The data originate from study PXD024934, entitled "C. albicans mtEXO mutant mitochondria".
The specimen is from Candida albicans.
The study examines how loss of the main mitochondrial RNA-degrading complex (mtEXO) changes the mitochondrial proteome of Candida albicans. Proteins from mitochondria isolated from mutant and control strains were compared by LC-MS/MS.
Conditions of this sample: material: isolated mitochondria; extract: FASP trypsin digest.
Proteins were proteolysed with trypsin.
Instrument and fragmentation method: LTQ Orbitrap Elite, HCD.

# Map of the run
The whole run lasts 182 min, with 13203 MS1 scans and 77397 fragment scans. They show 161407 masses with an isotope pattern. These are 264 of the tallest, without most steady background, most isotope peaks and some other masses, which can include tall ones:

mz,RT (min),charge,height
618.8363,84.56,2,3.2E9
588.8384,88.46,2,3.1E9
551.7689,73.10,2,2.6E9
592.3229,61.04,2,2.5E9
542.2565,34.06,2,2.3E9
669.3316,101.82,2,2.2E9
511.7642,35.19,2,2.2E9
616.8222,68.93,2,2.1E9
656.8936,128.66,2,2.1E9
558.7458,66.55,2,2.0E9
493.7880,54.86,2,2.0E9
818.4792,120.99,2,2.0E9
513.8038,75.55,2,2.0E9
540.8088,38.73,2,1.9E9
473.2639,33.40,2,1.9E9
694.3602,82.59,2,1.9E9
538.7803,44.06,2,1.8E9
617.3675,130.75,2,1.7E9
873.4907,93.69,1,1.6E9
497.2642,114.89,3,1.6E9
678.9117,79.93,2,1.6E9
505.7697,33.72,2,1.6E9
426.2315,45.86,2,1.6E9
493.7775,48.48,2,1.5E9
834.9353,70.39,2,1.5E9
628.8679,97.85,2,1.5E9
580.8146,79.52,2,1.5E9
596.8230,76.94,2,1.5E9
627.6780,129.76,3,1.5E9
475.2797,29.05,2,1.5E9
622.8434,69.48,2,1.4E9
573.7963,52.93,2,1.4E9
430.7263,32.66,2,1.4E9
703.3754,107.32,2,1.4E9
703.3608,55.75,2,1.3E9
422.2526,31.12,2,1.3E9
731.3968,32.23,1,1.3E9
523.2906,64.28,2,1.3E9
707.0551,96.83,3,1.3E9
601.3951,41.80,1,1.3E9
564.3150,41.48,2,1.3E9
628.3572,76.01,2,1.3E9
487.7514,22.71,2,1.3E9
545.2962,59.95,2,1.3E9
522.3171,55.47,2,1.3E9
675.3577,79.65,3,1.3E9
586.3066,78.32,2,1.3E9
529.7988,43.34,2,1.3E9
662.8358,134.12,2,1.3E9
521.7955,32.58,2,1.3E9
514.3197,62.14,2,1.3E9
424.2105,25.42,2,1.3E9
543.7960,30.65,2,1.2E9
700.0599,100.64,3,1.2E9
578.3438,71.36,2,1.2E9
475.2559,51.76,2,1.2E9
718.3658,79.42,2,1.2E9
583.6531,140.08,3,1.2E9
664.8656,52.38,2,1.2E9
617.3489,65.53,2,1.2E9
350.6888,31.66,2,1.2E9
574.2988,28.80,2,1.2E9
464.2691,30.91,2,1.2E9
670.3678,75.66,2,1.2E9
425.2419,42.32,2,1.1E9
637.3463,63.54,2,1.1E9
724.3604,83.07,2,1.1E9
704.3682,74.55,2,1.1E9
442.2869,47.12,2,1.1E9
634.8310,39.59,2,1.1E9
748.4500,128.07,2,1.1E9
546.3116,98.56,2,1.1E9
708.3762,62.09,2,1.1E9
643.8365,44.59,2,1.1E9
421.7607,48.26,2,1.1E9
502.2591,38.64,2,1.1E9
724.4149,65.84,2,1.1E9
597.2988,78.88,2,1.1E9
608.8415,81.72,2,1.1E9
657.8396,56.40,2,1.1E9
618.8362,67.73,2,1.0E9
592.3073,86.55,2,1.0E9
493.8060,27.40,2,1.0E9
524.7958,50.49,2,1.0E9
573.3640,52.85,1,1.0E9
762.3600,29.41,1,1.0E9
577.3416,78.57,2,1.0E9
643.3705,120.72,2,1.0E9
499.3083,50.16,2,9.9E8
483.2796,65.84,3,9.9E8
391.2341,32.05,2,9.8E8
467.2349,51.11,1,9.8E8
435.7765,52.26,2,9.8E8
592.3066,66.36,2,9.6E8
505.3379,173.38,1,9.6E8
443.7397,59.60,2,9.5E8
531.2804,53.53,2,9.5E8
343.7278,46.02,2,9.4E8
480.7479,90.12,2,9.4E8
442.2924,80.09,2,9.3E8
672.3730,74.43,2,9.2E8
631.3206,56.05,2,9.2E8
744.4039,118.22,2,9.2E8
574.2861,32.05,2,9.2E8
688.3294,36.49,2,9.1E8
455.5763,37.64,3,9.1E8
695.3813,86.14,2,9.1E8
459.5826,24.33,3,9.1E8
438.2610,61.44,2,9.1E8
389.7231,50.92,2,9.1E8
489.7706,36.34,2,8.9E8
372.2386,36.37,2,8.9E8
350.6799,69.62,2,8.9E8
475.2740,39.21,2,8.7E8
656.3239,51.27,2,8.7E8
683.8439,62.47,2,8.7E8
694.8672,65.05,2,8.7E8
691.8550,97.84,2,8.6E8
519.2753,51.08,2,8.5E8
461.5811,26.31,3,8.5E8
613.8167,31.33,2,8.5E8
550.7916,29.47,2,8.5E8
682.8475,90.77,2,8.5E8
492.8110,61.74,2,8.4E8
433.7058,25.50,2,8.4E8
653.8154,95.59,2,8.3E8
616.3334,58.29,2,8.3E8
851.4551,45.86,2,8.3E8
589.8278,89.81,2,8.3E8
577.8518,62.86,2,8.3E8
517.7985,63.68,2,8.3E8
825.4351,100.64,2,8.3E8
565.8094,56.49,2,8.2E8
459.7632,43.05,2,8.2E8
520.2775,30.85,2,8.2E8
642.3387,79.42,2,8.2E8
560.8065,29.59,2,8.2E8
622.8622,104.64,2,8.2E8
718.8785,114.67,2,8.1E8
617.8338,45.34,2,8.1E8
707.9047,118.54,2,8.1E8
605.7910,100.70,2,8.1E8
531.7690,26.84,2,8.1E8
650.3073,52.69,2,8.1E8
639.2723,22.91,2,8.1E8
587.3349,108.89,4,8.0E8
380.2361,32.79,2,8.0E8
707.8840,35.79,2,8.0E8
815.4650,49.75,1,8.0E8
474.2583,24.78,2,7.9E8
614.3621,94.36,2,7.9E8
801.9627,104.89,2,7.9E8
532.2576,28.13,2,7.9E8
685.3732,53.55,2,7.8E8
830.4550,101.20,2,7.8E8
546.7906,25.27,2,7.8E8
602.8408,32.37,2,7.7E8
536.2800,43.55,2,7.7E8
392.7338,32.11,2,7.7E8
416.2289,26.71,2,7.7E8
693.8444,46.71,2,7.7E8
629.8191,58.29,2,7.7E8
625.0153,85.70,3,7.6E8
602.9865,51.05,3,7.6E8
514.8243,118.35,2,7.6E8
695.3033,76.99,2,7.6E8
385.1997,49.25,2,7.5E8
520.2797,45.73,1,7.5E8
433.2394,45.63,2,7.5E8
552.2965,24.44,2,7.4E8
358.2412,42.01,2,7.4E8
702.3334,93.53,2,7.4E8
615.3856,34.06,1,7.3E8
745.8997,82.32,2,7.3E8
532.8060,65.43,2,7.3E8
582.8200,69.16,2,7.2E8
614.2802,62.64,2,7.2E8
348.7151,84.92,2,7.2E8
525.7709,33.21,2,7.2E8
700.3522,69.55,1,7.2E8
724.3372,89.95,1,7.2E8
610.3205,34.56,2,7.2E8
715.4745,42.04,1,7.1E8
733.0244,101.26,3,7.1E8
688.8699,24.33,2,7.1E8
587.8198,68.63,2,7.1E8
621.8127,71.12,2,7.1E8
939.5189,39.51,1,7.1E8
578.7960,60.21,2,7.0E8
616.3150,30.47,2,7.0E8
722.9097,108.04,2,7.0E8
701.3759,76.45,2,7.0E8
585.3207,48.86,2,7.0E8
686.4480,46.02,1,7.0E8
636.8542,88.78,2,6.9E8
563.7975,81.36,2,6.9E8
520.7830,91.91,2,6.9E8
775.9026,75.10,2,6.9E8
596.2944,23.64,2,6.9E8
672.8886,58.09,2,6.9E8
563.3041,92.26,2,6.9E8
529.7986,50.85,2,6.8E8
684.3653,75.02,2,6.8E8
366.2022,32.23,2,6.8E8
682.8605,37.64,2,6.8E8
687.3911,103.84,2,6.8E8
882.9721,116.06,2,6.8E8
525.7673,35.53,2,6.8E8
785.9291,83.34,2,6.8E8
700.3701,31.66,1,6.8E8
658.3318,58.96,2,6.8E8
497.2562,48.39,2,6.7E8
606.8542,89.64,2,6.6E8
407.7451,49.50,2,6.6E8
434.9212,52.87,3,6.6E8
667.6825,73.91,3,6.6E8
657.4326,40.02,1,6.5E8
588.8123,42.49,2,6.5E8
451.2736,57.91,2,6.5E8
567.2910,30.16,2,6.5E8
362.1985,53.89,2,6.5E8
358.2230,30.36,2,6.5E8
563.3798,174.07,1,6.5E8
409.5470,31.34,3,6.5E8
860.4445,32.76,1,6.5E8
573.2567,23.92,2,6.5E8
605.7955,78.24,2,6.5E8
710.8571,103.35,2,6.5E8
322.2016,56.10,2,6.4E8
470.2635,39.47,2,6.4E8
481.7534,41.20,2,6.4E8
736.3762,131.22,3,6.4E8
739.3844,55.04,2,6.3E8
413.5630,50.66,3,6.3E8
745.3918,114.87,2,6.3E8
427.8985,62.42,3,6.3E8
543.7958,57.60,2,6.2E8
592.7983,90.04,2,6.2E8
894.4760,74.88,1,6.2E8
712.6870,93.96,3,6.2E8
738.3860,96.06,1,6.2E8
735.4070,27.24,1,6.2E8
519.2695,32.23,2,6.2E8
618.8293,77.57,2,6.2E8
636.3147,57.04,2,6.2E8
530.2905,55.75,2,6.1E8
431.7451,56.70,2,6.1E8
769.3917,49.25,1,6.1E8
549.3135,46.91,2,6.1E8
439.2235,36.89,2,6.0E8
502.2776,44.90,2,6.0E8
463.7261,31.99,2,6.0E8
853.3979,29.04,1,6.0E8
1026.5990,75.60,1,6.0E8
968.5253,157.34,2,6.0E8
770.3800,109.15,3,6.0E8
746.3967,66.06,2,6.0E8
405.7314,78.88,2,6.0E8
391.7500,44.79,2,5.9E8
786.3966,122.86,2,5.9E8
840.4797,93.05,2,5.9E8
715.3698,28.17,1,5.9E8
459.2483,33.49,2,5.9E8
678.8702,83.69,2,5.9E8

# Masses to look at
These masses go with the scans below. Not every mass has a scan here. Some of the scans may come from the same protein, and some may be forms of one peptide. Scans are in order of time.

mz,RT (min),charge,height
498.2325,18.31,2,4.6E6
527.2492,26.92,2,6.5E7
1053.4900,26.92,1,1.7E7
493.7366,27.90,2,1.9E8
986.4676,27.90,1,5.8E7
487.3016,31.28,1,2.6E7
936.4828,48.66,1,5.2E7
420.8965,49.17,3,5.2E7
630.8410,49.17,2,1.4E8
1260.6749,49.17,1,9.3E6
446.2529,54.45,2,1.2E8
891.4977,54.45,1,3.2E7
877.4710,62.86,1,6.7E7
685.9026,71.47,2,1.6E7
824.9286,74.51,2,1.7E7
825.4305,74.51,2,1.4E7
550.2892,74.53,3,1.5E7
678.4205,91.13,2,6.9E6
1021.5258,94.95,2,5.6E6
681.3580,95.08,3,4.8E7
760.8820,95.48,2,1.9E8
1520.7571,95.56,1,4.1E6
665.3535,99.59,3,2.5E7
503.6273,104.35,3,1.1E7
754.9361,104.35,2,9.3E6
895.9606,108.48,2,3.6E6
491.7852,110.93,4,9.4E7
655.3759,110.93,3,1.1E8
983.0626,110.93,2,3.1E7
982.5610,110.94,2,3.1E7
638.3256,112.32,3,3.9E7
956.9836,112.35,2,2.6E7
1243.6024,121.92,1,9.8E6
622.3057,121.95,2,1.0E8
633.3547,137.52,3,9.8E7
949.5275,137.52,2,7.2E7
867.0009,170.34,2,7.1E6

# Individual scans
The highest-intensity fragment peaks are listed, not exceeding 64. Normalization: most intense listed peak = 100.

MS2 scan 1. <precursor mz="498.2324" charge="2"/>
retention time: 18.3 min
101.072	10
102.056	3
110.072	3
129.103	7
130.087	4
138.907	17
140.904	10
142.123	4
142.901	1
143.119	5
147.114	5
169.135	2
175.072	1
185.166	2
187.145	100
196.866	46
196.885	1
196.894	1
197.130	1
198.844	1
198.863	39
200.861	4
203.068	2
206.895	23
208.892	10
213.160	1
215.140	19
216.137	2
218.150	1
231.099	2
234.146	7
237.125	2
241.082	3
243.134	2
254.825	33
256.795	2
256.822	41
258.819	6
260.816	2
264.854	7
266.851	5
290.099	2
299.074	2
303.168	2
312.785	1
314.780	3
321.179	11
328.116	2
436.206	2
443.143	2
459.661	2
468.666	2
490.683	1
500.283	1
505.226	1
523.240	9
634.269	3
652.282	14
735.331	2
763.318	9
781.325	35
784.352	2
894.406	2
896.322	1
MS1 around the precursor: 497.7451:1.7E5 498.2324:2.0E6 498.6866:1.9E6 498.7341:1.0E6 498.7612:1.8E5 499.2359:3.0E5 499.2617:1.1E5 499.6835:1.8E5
Ranked matches:
* TLEESDSSK: 99%
Protein: Protein FMP52, mitochondrial (FMP52, Q5AP65)
Marked peaks:
147.114  y1
234.146  y2
321.179  y3
436.206  y4
523.240  y5
652.282  y6
781.325  y7
894.406  y8
215.140  b2
129.103  y1-H2O
130.087  y1-NH3
216.137  y2-H2O
303.168  y3-H2O
505.226  y5-H2O
634.269  y6-H2O
763.318  y7-H2O
197.130  b2-H2O
187.145  a2
175.072  internal SS
203.068  internal SD
243.134  internal LE
290.099  internal SDS
102.056  immonium E

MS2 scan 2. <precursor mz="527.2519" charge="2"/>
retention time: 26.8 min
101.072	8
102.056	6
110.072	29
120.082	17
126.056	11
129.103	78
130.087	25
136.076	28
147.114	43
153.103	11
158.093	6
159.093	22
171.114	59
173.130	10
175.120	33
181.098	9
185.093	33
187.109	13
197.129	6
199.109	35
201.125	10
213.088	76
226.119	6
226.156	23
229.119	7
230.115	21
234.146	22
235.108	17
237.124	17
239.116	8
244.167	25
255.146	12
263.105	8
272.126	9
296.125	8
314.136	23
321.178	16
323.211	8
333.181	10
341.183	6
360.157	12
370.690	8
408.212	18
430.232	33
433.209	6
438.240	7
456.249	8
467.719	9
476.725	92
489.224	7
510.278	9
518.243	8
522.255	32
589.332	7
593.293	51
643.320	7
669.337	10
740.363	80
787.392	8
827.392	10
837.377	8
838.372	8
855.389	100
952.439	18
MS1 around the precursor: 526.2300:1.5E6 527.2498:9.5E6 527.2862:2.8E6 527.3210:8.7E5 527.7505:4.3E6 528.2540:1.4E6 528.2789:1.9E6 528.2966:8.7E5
Ranked matches:
* TPDFANSSSK: 90%
Protein: Protein FMP52, mitochondrial (FMP52, Q5AP65)
Marked peaks:
147.114  y1
234.146  y2
321.178  y3
408.212  y4
522.255  y5
593.293  y6
740.363  y7
855.389  y8
952.439  y9
476.725  y9++
199.109  b2
314.136  b3
129.103  y1-H2O
130.087  y1-NH3
837.377  y8-H2O
467.719  y9-H2O++
181.098  b2-H2O
296.125  b3-H2O
171.114  a2
518.243  precursor-H2O++
185.093  internal PD-CO
213.088  internal PD
235.108  internal DF-CO
263.105  internal DF
360.157  internal PDF
120.082  immonium F

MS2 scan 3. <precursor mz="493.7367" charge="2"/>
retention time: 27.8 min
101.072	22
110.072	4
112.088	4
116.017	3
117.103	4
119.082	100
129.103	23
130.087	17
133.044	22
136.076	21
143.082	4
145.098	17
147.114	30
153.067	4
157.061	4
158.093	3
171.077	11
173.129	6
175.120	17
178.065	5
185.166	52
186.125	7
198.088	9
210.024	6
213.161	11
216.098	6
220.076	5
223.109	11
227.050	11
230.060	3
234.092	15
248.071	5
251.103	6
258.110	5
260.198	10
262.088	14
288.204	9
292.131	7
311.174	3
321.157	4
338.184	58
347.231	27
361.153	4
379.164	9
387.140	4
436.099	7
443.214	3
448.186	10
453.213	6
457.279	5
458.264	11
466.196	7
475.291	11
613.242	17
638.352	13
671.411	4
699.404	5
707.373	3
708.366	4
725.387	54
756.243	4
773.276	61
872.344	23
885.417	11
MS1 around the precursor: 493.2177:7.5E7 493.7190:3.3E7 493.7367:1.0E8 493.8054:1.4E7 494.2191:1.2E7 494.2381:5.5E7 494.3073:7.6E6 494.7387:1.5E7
Ranked matches:
* TC(+57.02)SYQSLK: 99%
Protein: Transmembrane protein (CAALFM_C500100CA, A0A1D8PMU2)
Marked peaks:
147.114  y1
260.198  y2
347.231  y3
475.291  y4
638.352  y5
725.387  y6
885.417  y7
443.214  y7++
262.088  b2
129.103  y1-H2O
130.087  y1-NH3
457.279  y4-H2O
458.264  y4-NH3
707.373  y6-H2O
708.366  y6-NH3
234.092  a2
361.153  internal SYQ-H2O
379.164  internal SYQ
466.196  internal SYQS
101.072  immonium Q
133.044  immonium C(cam)
136.076  immonium Y
Looks chimeric with: IVC(+57.02)C(+57.02)DYR (2+, m/z 493.22): y1 175.120, b2 213.161, y2 338.184, y3 453.213, y4 613.242, y5 773.276, y6 872.344

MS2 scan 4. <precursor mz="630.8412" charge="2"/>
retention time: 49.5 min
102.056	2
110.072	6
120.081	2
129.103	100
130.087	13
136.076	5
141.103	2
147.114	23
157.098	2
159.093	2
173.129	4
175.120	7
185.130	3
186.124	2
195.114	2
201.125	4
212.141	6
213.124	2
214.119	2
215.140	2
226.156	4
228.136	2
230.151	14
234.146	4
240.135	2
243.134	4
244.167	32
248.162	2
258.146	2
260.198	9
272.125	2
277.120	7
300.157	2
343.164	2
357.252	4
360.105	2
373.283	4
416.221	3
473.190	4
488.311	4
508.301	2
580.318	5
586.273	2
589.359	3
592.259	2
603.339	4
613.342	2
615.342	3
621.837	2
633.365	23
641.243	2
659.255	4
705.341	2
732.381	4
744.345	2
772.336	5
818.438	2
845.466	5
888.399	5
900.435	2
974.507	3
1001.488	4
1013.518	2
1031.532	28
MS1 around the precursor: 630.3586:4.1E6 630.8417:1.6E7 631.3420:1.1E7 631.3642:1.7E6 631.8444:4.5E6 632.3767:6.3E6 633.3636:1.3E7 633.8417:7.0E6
Ranked matches:
* TKGELEDDIIK: 99%
Protein: Protein FMP52, mitochondrial (FMP52, Q5AP65)
Marked peaks:
147.114  y1
260.198  y2
373.283  y3
488.311  y4
603.339  y5
732.381  y6
845.466  y7
974.507  y8
1031.532  y9
580.318  y10++
230.151  b2
416.221  b4
888.399  b8
1001.488  b9
129.103  y1-H2O
130.087  y1-NH3
1013.518  y9-H2O
212.141  b2-H2O
213.124  b2-NH3
621.837  precursor-H2O++
300.157  internal GEL
360.105  internal EDD
473.190  internal LEDD
102.056  immonium E

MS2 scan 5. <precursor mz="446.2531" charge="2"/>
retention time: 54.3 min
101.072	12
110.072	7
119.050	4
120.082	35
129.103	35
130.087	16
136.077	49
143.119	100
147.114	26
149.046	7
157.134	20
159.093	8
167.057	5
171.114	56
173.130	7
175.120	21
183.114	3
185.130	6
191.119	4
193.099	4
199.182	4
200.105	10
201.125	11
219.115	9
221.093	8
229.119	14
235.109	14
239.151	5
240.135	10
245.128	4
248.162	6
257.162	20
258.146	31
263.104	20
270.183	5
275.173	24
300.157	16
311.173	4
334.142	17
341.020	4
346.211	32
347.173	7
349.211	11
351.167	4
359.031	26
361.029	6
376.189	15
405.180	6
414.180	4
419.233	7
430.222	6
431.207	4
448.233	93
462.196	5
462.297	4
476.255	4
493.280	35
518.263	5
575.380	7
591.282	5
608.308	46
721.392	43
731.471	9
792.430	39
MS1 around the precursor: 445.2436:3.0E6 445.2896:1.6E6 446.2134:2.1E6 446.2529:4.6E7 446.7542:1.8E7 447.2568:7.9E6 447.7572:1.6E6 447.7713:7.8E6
Ranked matches:
* VAIDFAQK: 99%
Protein: Protein FMP52, mitochondrial (FMP52, Q5AP65)
Marked peaks:
147.114  y1
275.173  y2
346.211  y3
493.280  y4
608.308  y5
721.392  y6
792.430  y7
171.114  b2
129.103  y1-H2O
130.087  y1-NH3
257.162  y2-H2O
258.146  y2-NH3
476.255  y4-NH3
591.282  y5-NH3
143.119  a2
157.134  internal AI-CO
185.130  internal AI
191.119  internal FA-CO
200.105  internal AQ
201.125  internal ID-CO
219.115  internal FA
229.119  internal ID
235.109  internal DF-CO
263.104  internal DF
300.157  internal AID
334.142  internal DFA
347.173  internal FAQ
376.189  internal IDF
101.072  immonium Q
120.082  immonium F

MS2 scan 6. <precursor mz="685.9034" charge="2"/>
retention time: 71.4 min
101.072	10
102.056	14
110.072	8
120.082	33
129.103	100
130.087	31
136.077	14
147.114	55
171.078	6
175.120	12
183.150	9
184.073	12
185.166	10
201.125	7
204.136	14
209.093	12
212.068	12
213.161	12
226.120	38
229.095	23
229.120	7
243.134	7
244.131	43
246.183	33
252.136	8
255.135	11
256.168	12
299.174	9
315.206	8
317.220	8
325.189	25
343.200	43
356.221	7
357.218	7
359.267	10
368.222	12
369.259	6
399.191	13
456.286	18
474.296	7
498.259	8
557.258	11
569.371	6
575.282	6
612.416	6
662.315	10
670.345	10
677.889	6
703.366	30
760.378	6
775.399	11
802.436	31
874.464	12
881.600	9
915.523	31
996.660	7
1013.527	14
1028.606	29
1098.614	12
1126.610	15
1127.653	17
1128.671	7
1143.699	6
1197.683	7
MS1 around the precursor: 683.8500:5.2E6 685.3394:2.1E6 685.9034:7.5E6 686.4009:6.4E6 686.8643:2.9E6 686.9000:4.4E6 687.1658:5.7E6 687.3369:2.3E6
Ranked matches:
* DKVIIVGGDDLVK: 99%
Protein: Protein FMP52, mitochondrial (FMP52, Q5AP65)
Marked peaks:
147.114  y1
246.183  y2
359.267  y3
474.296  y4
703.366  y7
802.436  y8
915.523  y9
1028.606  y10
244.131  b2
343.200  b3
456.286  b4
569.371  b5
129.103  y1-H2O
130.087  y1-NH3
226.120  b2-H2O
325.189  b3-H2O
498.259  b10-NH3++
315.206  a3
185.166  internal VI-CO
201.125  internal DL-CO
213.161  internal VI
229.120  internal DL

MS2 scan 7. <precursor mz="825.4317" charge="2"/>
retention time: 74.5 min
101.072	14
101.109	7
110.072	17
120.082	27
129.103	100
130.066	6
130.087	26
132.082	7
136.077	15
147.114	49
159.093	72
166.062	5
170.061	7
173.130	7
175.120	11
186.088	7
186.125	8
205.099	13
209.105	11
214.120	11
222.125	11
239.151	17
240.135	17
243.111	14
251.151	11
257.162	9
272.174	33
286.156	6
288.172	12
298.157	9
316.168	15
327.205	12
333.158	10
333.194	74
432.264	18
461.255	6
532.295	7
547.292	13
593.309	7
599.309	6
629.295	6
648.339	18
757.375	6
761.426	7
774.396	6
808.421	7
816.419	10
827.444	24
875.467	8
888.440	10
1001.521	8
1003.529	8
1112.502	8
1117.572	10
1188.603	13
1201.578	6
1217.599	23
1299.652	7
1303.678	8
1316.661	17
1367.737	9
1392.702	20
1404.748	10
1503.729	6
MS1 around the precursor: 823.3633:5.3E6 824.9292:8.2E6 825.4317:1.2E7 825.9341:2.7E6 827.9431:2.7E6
Ranked matches:
* KQGFANQNITDVWK picked at isotope +1: 99%
Protein: Transmembrane protein (CAALFM_C500100CA, A0A1D8PMU2)
Marked peaks:
147.114  y1
333.194  y2
432.264  y3
547.292  y4
648.339  y5
761.426  y6
875.467  y7
1003.529  y8
1117.572  y9
1188.603  y10
1392.702  y12
257.162  b2
461.255  b4
532.295  b5
774.396  b7
888.440  b8
1001.521  b9
1217.599  b11
1316.661  b12
129.103  y1-H2O
130.087  y1-NH3
316.168  y2-NH3
1503.729  y13-NH3
239.151  b2-H2O
240.135  b2-NH3
757.375  b7-NH3
1299.652  b12-NH3
101.109  a1
816.419  precursor-NH3++
186.088  internal QG
205.099  internal GF
243.111  internal NQ
286.156  internal VW
333.158  internal QGF
101.072  immonium Q
120.082  immonium F
159.093  immonium W

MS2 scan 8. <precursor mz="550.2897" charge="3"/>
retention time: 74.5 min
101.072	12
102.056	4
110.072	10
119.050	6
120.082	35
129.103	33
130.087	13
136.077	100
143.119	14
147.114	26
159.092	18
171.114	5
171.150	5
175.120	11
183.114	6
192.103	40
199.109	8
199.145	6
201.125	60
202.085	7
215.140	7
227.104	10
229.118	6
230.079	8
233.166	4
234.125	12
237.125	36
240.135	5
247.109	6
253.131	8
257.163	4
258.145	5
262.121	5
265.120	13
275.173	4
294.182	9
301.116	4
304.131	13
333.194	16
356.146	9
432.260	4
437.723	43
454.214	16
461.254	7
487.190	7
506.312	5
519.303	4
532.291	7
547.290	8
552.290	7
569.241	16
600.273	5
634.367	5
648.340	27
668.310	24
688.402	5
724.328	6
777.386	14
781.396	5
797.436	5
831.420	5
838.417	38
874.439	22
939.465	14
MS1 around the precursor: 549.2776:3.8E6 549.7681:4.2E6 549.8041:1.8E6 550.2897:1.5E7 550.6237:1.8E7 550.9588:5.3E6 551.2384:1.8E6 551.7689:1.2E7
Ranked matches:
* KQGFANQNITDVWK: 99%
Protein: Transmembrane protein (CAALFM_C500100CA, A0A1D8PMU2)
Marked peaks:
147.114  y1
333.194  y2
432.260  y3
547.290  y4
648.340  y5
257.163  b2
461.254  b4
532.291  b5
129.103  y1-H2O
130.087  y1-NH3
240.135  b2-NH3
101.072  immonium Q
120.082  immonium F
159.092  immonium W

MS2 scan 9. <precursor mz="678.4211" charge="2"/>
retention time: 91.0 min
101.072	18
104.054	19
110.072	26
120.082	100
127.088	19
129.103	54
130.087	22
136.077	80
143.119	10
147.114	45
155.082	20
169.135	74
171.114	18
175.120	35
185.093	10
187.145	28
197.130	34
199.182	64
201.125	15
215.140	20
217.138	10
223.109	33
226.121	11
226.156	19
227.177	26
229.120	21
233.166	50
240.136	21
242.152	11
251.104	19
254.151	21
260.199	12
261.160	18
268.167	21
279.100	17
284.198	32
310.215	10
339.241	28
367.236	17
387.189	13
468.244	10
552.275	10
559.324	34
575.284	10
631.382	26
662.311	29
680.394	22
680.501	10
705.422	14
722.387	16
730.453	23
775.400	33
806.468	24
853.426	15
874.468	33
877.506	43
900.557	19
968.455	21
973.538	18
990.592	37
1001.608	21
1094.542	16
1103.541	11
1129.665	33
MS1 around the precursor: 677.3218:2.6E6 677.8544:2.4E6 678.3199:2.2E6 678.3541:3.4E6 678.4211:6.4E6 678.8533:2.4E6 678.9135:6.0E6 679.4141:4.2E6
Ranked matches:
* ILGATGLVGSQIVK: 99%
Protein: Protein FMP52, mitochondrial (FMP52, Q5AP65)
Marked peaks:
147.114  y1
631.382  y6
730.453  y7
900.557  y9
1001.608  y10
1129.665  y12
227.177  b2
284.198  b3
129.103  y1-H2O
130.087  y1-NH3
199.182  a2
101.072  immonium Q

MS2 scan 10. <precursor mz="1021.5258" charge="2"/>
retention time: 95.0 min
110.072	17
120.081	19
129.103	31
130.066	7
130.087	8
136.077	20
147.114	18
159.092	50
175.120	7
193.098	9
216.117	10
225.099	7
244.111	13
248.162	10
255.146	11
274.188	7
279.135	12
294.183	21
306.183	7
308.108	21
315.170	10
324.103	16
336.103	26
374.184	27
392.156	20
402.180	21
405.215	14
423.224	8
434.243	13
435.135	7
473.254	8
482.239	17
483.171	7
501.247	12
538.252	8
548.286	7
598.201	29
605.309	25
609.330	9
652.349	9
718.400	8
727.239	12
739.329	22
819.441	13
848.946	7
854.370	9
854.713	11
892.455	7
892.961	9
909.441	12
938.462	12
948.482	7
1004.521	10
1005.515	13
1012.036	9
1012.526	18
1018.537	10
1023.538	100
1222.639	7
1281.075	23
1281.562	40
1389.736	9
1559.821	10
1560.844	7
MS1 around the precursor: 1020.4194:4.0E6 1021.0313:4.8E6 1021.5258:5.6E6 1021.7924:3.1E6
Ranked matches:
* KESHGLGNSIAQTIGNWTK picked at isotope +1: 90%
Protein: Protein FMP52, mitochondrial (FMP52, Q5AP65)
Marked peaks:
147.114  y1
248.162  y2
434.243  y3
548.286  y4
605.309  y5
718.400  y6
819.441  y7
1018.537  y9
1389.736  y13
1559.821  y15
848.946  y16++
892.455  y17++
482.239  b4
652.349  b6
1023.538  b10
1222.639  b12
129.103  y1-H2O
130.087  y1-NH3
948.482  y18-NH3++
1005.515  b10-H2O
1012.036  precursor-H2O++
1012.526  precursor-NH3++
225.099  internal SH
315.170  internal NSI
402.180  internal NWT
110.072  immonium H
159.092  immonium W
892.961  y17++ M+1

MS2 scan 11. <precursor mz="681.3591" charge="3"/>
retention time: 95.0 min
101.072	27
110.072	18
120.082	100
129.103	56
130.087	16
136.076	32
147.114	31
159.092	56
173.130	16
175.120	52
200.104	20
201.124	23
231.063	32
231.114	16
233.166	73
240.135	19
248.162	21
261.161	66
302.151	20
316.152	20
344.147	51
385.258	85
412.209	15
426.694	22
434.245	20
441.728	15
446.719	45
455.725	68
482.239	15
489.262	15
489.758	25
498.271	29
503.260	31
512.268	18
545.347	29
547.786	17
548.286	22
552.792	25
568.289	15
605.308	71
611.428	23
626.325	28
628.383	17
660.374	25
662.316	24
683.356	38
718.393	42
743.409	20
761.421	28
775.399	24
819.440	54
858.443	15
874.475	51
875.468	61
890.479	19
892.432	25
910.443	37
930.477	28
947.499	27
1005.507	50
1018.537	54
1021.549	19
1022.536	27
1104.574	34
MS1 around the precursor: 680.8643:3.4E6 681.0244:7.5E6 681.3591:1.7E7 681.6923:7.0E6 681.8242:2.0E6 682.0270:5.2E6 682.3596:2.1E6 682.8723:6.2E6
Ranked matches:
* KESHGLGNSIAQTIGNWTK picked at isotope +1: 99%
Protein: Protein FMP52, mitochondrial (FMP52, Q5AP65)
Marked peaks:
147.114  y1
248.162  y2
434.245  y3
548.286  y4
605.308  y5
718.393  y6
819.440  y7
947.499  y8
1018.537  y9
482.239  b4
412.209  b8++
910.443  b9
455.725  b9++
512.268  b10++
547.786  b11++
129.103  y1-H2O
130.087  y1-NH3
930.477  y8-NH3
240.135  b2-H2O
892.432  b9-H2O
446.719  b9-H2O++
503.260  b10-H2O++
101.072  immonium Q
110.072  immonium H
159.092  immonium W

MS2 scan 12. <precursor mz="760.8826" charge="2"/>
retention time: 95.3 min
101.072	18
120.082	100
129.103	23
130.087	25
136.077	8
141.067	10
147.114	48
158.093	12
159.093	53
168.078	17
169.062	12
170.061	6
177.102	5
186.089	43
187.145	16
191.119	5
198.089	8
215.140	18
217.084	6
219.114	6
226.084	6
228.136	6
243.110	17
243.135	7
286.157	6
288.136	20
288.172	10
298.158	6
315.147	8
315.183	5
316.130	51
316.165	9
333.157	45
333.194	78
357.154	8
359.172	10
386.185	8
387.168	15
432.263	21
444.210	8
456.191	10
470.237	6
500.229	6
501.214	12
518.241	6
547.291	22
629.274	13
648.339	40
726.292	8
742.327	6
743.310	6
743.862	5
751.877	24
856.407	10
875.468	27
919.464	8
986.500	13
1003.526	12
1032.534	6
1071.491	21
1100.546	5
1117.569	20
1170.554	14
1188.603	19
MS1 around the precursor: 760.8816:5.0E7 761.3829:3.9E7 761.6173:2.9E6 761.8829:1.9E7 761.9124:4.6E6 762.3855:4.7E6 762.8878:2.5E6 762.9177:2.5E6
Relative to scan 8, the neutral mass is about 128.10 Da lighter. Shared peaks include scan 8's y1, y2, y3, y4 and y5. Shifted by that mass: that scan's b4 to 333.157 (b3 here).
Ranked matches:
* QGFANQNITDVWK: 99%
Protein: Transmembrane protein (CAALFM_C500100CA, A0A1D8PMU2)
Marked peaks:
147.114  y1
333.194  y2
432.263  y3
547.291  y4
648.339  y5
875.468  y7
1003.526  y8
1117.569  y9
1188.603  y10
186.089  b2
333.157  b3
518.241  b5
129.103  y1-H2O
130.087  y1-NH3
315.183  y2-H2O
316.165  y2-NH3
986.500  y8-NH3
1100.546  y9-NH3
168.078  b2-H2O
169.062  b2-NH3
315.147  b3-H2O
316.130  b3-NH3
386.185  b4-H2O
387.168  b4-NH3
500.229  b5-H2O
501.214  b5-NH3
629.274  b6-NH3
742.327  b7-H2O
743.310  b7-NH3
856.407  b8-NH3
1071.491  b10-H2O
1170.554  b11-H2O
101.072  a1
158.093  a2
751.877  precursor-H2O++
187.145  internal IT-CO
191.119  internal FA-CO
215.140  internal IT
217.084  internal TD
219.114  internal FA
228.136  internal NI
243.110  internal NQ
286.157  internal VW
357.154  internal NQN
444.210  internal NITD
470.237  internal NQNI
120.082  immonium F
159.093  immonium W

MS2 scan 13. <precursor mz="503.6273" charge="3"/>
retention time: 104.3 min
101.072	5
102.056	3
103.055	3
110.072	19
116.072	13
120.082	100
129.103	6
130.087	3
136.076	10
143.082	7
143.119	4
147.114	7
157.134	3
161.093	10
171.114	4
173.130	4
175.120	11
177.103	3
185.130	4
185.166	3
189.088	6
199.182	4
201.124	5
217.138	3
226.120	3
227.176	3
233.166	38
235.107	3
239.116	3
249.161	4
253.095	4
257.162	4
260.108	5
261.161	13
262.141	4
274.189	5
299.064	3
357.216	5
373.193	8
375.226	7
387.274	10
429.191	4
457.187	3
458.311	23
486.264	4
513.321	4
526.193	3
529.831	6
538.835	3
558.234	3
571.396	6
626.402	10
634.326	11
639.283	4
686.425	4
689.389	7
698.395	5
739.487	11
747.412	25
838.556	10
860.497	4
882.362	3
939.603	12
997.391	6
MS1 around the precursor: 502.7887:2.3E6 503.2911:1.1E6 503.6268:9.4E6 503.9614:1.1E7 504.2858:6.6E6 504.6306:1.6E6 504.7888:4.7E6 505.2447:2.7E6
Ranked matches:
* LGFDHTVILRPGAL: 99%
Protein: Protein FMP52, mitochondrial (FMP52, Q5AP65)
Marked peaks:
357.216  y4
513.321  y5
257.162  y5++
626.402  y6
739.487  y7
838.556  y8
939.603  y9
538.835  y10++
698.395  y13++
171.114  b2
689.389  b13++
185.130  y2-H2O
529.831  y10-H2O++
143.119  a2
226.120  internal PGA
457.187  internal GFDH
110.072  immonium H
120.082  immonium F

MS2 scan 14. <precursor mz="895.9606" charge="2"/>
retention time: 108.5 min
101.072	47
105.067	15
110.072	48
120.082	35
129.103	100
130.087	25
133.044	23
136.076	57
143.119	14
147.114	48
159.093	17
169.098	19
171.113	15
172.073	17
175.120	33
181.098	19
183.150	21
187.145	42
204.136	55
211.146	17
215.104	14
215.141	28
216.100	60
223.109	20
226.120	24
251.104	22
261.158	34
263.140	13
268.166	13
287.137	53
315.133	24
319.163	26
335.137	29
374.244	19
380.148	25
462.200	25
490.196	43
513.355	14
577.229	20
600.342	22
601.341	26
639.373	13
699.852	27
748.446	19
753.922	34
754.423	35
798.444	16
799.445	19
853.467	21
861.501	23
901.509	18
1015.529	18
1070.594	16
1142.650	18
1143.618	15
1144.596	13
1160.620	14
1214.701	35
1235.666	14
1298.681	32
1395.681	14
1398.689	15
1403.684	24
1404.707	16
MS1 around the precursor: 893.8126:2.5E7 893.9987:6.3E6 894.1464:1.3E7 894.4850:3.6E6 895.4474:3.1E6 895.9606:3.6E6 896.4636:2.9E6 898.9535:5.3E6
Ranked matches: unidentified

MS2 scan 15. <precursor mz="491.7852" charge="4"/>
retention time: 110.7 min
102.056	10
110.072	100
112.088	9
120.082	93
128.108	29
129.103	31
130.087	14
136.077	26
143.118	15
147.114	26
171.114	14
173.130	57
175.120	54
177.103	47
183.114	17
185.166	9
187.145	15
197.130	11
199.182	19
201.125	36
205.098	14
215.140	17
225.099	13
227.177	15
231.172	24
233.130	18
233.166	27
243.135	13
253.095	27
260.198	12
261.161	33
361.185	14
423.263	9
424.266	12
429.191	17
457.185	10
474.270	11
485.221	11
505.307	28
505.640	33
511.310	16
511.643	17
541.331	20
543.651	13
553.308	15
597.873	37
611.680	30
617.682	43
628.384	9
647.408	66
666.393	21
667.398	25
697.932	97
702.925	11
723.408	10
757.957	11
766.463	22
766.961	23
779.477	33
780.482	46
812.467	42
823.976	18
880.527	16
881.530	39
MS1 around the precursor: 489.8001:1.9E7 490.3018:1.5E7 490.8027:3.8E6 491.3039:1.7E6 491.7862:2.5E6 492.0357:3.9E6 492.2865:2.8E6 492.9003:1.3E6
Relative to scan 13, the neutral mass is about 455.25 Da heavier. Recurring here: that scan's b2. Moved by the same mass, divided by the ion's charge: that scan's y4 to 812.467 (y8 here), y10++ to 766.463 (y14++ here).
Ranked matches:
* LGFDHTVILRPGALLGER: 99%
Protein: Protein FMP52, mitochondrial (FMP52, Q5AP65)
Marked peaks:
175.120  y1
361.185  y3
474.270  y4
812.467  y8
541.331  y10++
597.873  y11++
647.408  y12++
697.932  y13++
766.463  y14++
511.310  y14+++
823.976  y15++
617.682  y17+++
171.114  b2
143.118  a2
173.130  internal TV-CO
177.103  internal GF-CO
183.114  internal TV-H2O
199.182  internal IL-CO
201.125  internal TV
205.098  internal GF
225.099  internal DH-CO
227.177  internal IL
253.095  internal DH
424.266  internal LRPG
457.185  internal GFDH
102.056  immonium E
110.072  immonium H
112.088  immonium R-NH3
120.082  immonium F
511.643  y14+++ M+1
766.961  y14++ M+1

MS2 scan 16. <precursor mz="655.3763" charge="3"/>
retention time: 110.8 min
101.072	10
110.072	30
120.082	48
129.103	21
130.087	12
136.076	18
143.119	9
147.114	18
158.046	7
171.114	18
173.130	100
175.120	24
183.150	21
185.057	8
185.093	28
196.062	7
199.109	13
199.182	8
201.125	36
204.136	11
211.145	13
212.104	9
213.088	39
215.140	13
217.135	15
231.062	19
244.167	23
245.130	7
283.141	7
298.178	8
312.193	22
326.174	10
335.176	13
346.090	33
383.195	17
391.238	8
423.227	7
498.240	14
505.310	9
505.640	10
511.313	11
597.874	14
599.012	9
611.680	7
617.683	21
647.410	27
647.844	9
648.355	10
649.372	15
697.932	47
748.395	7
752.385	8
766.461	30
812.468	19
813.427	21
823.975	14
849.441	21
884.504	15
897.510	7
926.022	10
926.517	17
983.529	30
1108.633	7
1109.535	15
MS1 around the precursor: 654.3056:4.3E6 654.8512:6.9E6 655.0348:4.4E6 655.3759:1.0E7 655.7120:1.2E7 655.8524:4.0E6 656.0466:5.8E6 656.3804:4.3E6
The same neutral mass as scan 15, at another charge and at about the same time. The peaks in common include scan 15's y1, y8, y11++, y12++, y13++, y14++, y15++ and y17+++.
Ranked matches:
* LGFDHTVILRPGALLGER: 99%
Protein: Protein FMP52, mitochondrial (FMP52, Q5AP65)
Marked peaks:
175.120  y1
812.468  y8
597.874  y11++
647.410  y12++
697.932  y13++
766.461  y14++
823.975  y15++
897.510  y16++
926.022  y17++
617.683  y17+++
171.114  b2
143.119  a2
649.372  precursor-H2O+++
110.072  immonium H
120.082  immonium F
926.517  y17++ M+1
Looks chimeric with: DPIGITTLYMGK (2+, m/z 654.85): y1 147.114, y2 204.136, b2 213.088, b3 326.174, y3 335.176, b4 383.195, y4 498.240, y7 813.427, y9 983.529

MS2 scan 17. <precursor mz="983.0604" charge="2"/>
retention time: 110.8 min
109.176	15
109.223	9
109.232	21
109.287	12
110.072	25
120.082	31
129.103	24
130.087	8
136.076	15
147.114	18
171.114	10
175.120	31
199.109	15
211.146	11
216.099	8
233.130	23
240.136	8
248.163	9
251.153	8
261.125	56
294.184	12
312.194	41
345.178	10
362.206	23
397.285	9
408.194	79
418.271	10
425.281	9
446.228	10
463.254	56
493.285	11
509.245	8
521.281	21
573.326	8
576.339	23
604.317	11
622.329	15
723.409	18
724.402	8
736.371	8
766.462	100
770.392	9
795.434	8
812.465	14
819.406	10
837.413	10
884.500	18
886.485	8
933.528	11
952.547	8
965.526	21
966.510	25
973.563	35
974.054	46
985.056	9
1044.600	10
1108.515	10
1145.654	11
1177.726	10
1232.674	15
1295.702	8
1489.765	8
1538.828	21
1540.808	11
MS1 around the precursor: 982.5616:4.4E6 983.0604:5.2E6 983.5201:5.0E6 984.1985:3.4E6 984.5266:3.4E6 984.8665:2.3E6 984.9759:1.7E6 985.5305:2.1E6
Ranked matches:
* LGFDHTVILRPGALLGER picked at isotope +1: 70%
Protein: Protein FMP52, mitochondrial (FMP52, Q5AP65), if the peptide is right
Marked peaks:
175.120  y1
812.465  y8
766.462  y14++
171.114  b2
770.392  b7
795.434  y8-NH3
1177.726  y11-NH3
1232.674  b11-NH3
973.563  precursor-H2O++
974.054  precursor-NH3++
110.072  immonium H
120.082  immonium F

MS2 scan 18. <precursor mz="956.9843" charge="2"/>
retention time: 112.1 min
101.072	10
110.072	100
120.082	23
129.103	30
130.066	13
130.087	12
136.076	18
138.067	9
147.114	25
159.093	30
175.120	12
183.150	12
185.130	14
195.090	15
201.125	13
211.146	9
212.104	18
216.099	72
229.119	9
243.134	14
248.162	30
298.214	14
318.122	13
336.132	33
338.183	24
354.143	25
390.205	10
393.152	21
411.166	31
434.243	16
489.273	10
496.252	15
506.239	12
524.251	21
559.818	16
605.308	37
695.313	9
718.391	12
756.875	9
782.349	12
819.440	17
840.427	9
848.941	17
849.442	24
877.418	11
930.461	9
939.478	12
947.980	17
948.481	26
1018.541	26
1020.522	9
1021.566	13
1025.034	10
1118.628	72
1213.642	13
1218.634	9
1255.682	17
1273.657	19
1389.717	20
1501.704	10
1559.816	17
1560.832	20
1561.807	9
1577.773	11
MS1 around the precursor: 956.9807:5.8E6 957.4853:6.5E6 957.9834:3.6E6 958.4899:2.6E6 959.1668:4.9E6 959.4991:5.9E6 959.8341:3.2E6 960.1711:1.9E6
Ranked matches:
* ESHGLGNSIAQTIGNWTK: 99%
Protein: Protein FMP52, mitochondrial (FMP52, Q5AP65)
Marked peaks:
147.114  y1
248.162  y2
434.243  y3
605.308  y5
718.391  y6
819.440  y7
1018.541  y9
1389.717  y13
1559.816  y15
848.941  y16++
354.143  b3
411.166  b4
524.251  b5
695.313  b7
782.349  b8
129.103  y1-H2O
130.087  y1-NH3
930.461  y8-NH3
840.427  y16-NH3++
336.132  b3-H2O
393.152  b4-H2O
506.239  b5-H2O
877.418  b9-H2O
496.252  a5
947.980  precursor-H2O++
948.481  precursor-NH3++
185.130  internal IA
195.090  internal HG
201.125  internal SI
101.072  immonium Q
110.072  immonium H
159.093  immonium W
849.442  y16++ M+1
1560.832  y15 M+1

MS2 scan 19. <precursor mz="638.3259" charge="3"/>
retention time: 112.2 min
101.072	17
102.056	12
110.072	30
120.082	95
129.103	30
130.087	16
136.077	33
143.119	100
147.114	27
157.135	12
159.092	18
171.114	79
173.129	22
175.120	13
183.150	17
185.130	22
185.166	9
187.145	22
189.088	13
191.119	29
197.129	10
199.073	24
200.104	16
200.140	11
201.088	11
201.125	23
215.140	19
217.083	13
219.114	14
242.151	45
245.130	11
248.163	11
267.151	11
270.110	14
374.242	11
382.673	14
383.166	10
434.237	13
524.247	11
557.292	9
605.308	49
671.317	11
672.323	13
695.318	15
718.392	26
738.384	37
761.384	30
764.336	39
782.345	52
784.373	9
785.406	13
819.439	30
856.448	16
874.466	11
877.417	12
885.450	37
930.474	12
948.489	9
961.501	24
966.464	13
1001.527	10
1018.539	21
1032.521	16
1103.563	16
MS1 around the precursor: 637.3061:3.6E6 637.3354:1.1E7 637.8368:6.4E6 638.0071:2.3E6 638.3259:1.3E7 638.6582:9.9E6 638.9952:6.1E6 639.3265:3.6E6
The same neutral mass as scan 18, at another charge and at about the same time. Recurring here: that scan's b8, y1, y2, y3, y5, y6, y7 and y9.
Ranked matches:
* ESHGLGNSIAQTIGNWTK: 99%
Protein: Protein FMP52, mitochondrial (FMP52, Q5AP65)
Marked peaks:
147.114  y1
248.163  y2
434.237  y3
605.308  y5
718.392  y6
819.439  y7
1018.539  y9
217.083  b2
524.247  b5
695.318  b7
782.345  b8
966.464  b10
129.103  y1-H2O
130.087  y1-NH3
930.474  y8-NH3
199.073  b2-H2O
764.336  b8-H2O
382.673  b8-H2O++
383.166  b8-NH3++
877.417  b9-H2O
102.056  a1
189.088  a2
101.072  immonium Q
110.072  immonium H
159.092  immonium W

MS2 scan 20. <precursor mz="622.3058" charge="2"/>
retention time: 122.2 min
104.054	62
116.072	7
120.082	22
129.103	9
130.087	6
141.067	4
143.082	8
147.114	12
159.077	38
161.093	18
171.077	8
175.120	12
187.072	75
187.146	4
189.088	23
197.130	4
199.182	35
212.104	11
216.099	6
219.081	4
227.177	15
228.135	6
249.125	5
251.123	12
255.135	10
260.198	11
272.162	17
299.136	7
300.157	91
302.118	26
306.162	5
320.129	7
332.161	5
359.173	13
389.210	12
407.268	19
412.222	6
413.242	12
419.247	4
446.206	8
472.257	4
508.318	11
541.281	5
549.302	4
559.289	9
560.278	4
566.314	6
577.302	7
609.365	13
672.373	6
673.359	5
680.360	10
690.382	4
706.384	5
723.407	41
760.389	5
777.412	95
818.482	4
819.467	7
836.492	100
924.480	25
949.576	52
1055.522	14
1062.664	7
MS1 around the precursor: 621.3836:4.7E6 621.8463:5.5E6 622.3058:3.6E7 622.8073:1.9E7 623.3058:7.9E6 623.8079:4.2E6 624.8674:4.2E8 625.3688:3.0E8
Ranked matches:
* TSMFPNFIMR: 99%
Protein: Transmembrane protein (CAALFM_C500100CA, A0A1D8PMU2)
Marked peaks:
175.120  y1
306.162  y2
419.247  y3
566.314  y4
680.360  y5
777.412  y6
389.210  y6++
924.480  y7
1055.522  y8
189.088  b2
320.129  b3
760.389  y6-NH3
171.077  b2-H2O
302.118  b3-H2O
161.093  a2
359.173  internal FPN
472.257  internal PNFI
104.054  immonium M
120.082  immonium F

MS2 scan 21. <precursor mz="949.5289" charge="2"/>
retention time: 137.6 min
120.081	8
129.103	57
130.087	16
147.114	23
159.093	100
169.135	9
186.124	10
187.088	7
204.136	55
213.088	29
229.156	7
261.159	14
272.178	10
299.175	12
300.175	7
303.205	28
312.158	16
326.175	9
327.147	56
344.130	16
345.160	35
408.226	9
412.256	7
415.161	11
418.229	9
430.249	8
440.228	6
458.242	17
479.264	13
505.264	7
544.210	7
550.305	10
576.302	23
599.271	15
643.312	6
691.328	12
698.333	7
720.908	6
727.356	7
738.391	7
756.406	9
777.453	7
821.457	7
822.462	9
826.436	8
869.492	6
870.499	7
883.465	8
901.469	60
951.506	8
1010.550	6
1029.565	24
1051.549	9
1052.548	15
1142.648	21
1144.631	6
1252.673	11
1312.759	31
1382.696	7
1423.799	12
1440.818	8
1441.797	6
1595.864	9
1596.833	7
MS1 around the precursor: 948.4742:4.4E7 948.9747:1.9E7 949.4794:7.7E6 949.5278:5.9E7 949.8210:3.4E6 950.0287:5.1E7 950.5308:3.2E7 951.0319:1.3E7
Ranked matches:
* GTWLQGLLKPIDASDVGK: 99%
Protein: Protein FMP52, mitochondrial (FMP52, Q5AP65)
Marked peaks:
147.114  y1
204.136  y2
303.205  y3
418.229  y4
505.264  y5
576.302  y6
691.328  y7
901.469  y9
1029.565  y10
1142.648  y11
1312.759  y13
1440.818  y14
720.908  y14++
777.453  y15++
870.499  y16++
345.160  b3
458.242  b4
756.406  b7
869.492  b8
1595.864  b15
129.103  y1-H2O
130.087  y1-NH3
186.124  y2-H2O
883.465  y9-H2O
1423.799  y14-NH3
327.147  b3-H2O
440.228  b4-H2O
738.391  b7-H2O
430.249  a4
272.178  internal WL-CO
299.175  internal LQG
300.175  internal WL
326.175  internal PID
412.256  internal LQGL
599.271  internal PIDASD
159.093  immonium W

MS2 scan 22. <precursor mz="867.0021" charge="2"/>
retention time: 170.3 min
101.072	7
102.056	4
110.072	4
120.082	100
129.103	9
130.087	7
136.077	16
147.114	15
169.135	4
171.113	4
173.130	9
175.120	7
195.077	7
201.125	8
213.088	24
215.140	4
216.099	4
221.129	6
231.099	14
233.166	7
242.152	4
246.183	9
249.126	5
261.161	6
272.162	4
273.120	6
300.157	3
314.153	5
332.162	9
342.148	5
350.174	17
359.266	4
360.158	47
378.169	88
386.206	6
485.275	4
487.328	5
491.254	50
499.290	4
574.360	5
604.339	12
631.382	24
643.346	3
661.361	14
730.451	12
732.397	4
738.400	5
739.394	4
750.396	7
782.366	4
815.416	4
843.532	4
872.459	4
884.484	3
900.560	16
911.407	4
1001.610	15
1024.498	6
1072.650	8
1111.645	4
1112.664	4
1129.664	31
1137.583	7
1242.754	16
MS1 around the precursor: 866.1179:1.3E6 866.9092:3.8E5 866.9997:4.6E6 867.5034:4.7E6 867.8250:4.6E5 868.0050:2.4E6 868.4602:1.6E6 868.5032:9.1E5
Against scan 9, the neutral mass is about 377.16 Da heavier. The peaks in common include that scan's y1, y6, y7, y9, y10 and y12. Shifted by that mass: scan 9's b2 to 604.339 (b5 here), b3 to 661.361 (b6 here).
Ranked matches:
* (+42.01)-STFILGATGLVGSQIVK: 99%
Protein: Protein FMP52, mitochondrial (FMP52, Q5AP65)
Marked peaks:
147.114  y1
246.183  y2
359.266  y3
487.328  y4
574.360  y5
631.382  y6
730.451  y7
843.532  y8
900.560  y9
1001.610  y10
1072.650  y11
1129.664  y12
1242.754  y13
231.099  b2
378.169  b3
491.254  b4
604.339  b5
661.361  b6
732.397  b7
129.103  y1-H2O
130.087  y1-NH3
1111.645  y12-H2O
213.088  b2-H2O
360.158  b3-H2O
643.346  b6-H2O
872.459  b9-H2O
102.056  a1
350.174  a3
171.113  internal LG
216.099  internal SQ
221.129  internal TF-CO
233.166  internal FI-CO
242.152  internal QI
249.126  internal TF
261.161  internal FI
272.162  internal TGL
273.120  internal GSQ
386.206  internal GSQI
101.072  immonium Q
120.082  immonium F

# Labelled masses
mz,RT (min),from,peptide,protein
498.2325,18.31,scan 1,TLEESDSSK,FMP52
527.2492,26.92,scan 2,TPDFANSSSK,FMP52
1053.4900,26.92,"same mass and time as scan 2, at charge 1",TPDFANSSSK,FMP52
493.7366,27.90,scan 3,TC(+57.02)SYQSLK,Transmembrane protein (A0A1D8PMU2)
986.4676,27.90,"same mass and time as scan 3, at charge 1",TC(+57.02)SYQSLK,Transmembrane protein (A0A1D8PMU2)
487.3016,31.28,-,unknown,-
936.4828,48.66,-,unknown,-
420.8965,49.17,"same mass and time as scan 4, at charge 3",TKGELEDDIIK,FMP52
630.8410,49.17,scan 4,TKGELEDDIIK,FMP52
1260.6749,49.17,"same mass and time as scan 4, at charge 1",TKGELEDDIIK,FMP52
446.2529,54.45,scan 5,VAIDFAQK,FMP52
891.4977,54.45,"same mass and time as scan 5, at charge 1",VAIDFAQK,FMP52
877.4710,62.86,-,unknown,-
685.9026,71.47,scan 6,DKVIIVGGDDLVK,FMP52
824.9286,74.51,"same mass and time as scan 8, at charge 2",KQGFANQNITDVWK,Transmembrane protein (A0A1D8PMU2)
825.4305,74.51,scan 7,KQGFANQNITDVWK picked at isotope +1,Transmembrane protein (A0A1D8PMU2)
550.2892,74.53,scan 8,KQGFANQNITDVWK,Transmembrane protein (A0A1D8PMU2)
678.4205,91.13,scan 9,ILGATGLVGSQIVK,FMP52
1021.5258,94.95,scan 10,KESHGLGNSIAQTIGNWTK picked at isotope +1,FMP52
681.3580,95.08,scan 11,KESHGLGNSIAQTIGNWTK picked at isotope +1,FMP52
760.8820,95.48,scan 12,QGFANQNITDVWK,Transmembrane protein (A0A1D8PMU2)
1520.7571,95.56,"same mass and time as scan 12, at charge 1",QGFANQNITDVWK,Transmembrane protein (A0A1D8PMU2)
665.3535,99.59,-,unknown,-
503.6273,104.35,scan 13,LGFDHTVILRPGAL,FMP52
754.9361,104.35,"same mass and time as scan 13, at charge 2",LGFDHTVILRPGAL,FMP52
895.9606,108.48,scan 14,unknown,-
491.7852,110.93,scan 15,LGFDHTVILRPGALLGER,FMP52
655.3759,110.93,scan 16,LGFDHTVILRPGALLGER,FMP52
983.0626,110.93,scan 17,LGFDHTVILRPGALLGER picked at isotope +1 (uncertain),"FMP52, if the peptide is right"
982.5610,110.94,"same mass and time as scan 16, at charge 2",LGFDHTVILRPGALLGER,FMP52
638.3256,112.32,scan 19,ESHGLGNSIAQTIGNWTK,FMP52
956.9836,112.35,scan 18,ESHGLGNSIAQTIGNWTK,FMP52
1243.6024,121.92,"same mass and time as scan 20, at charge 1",TSMFPNFIMR,Transmembrane protein (A0A1D8PMU2)
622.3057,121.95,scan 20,TSMFPNFIMR,Transmembrane protein (A0A1D8PMU2)
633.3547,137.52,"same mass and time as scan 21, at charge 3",GTWLQGLLKPIDASDVGK,FMP52
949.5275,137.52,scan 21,GTWLQGLLKPIDASDVGK,FMP52
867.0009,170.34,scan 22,(+42.01)-STFILGATGLVGSQIVK,FMP52

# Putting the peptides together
- Scans 1, 2, 4, 5, 6, 9, 10, 11, 13, 15, 16, 18, 19, 21 and 22: 12 peptides of Protein FMP52, mitochondrial (FMP52, Q5AP65). These scans cover residues 2-18, 36-45, 48-56, 130-203 and 211-223 of its 229 residues. Scan 17 may belong here too.
- Scans 3, 7, 8, 12 and 20: 4 peptides of Transmembrane protein (CAALFM_C500100CA, A0A1D8PMU2). These scans cover residues 110-123, 140-149 and 153-160 of its 200 residues.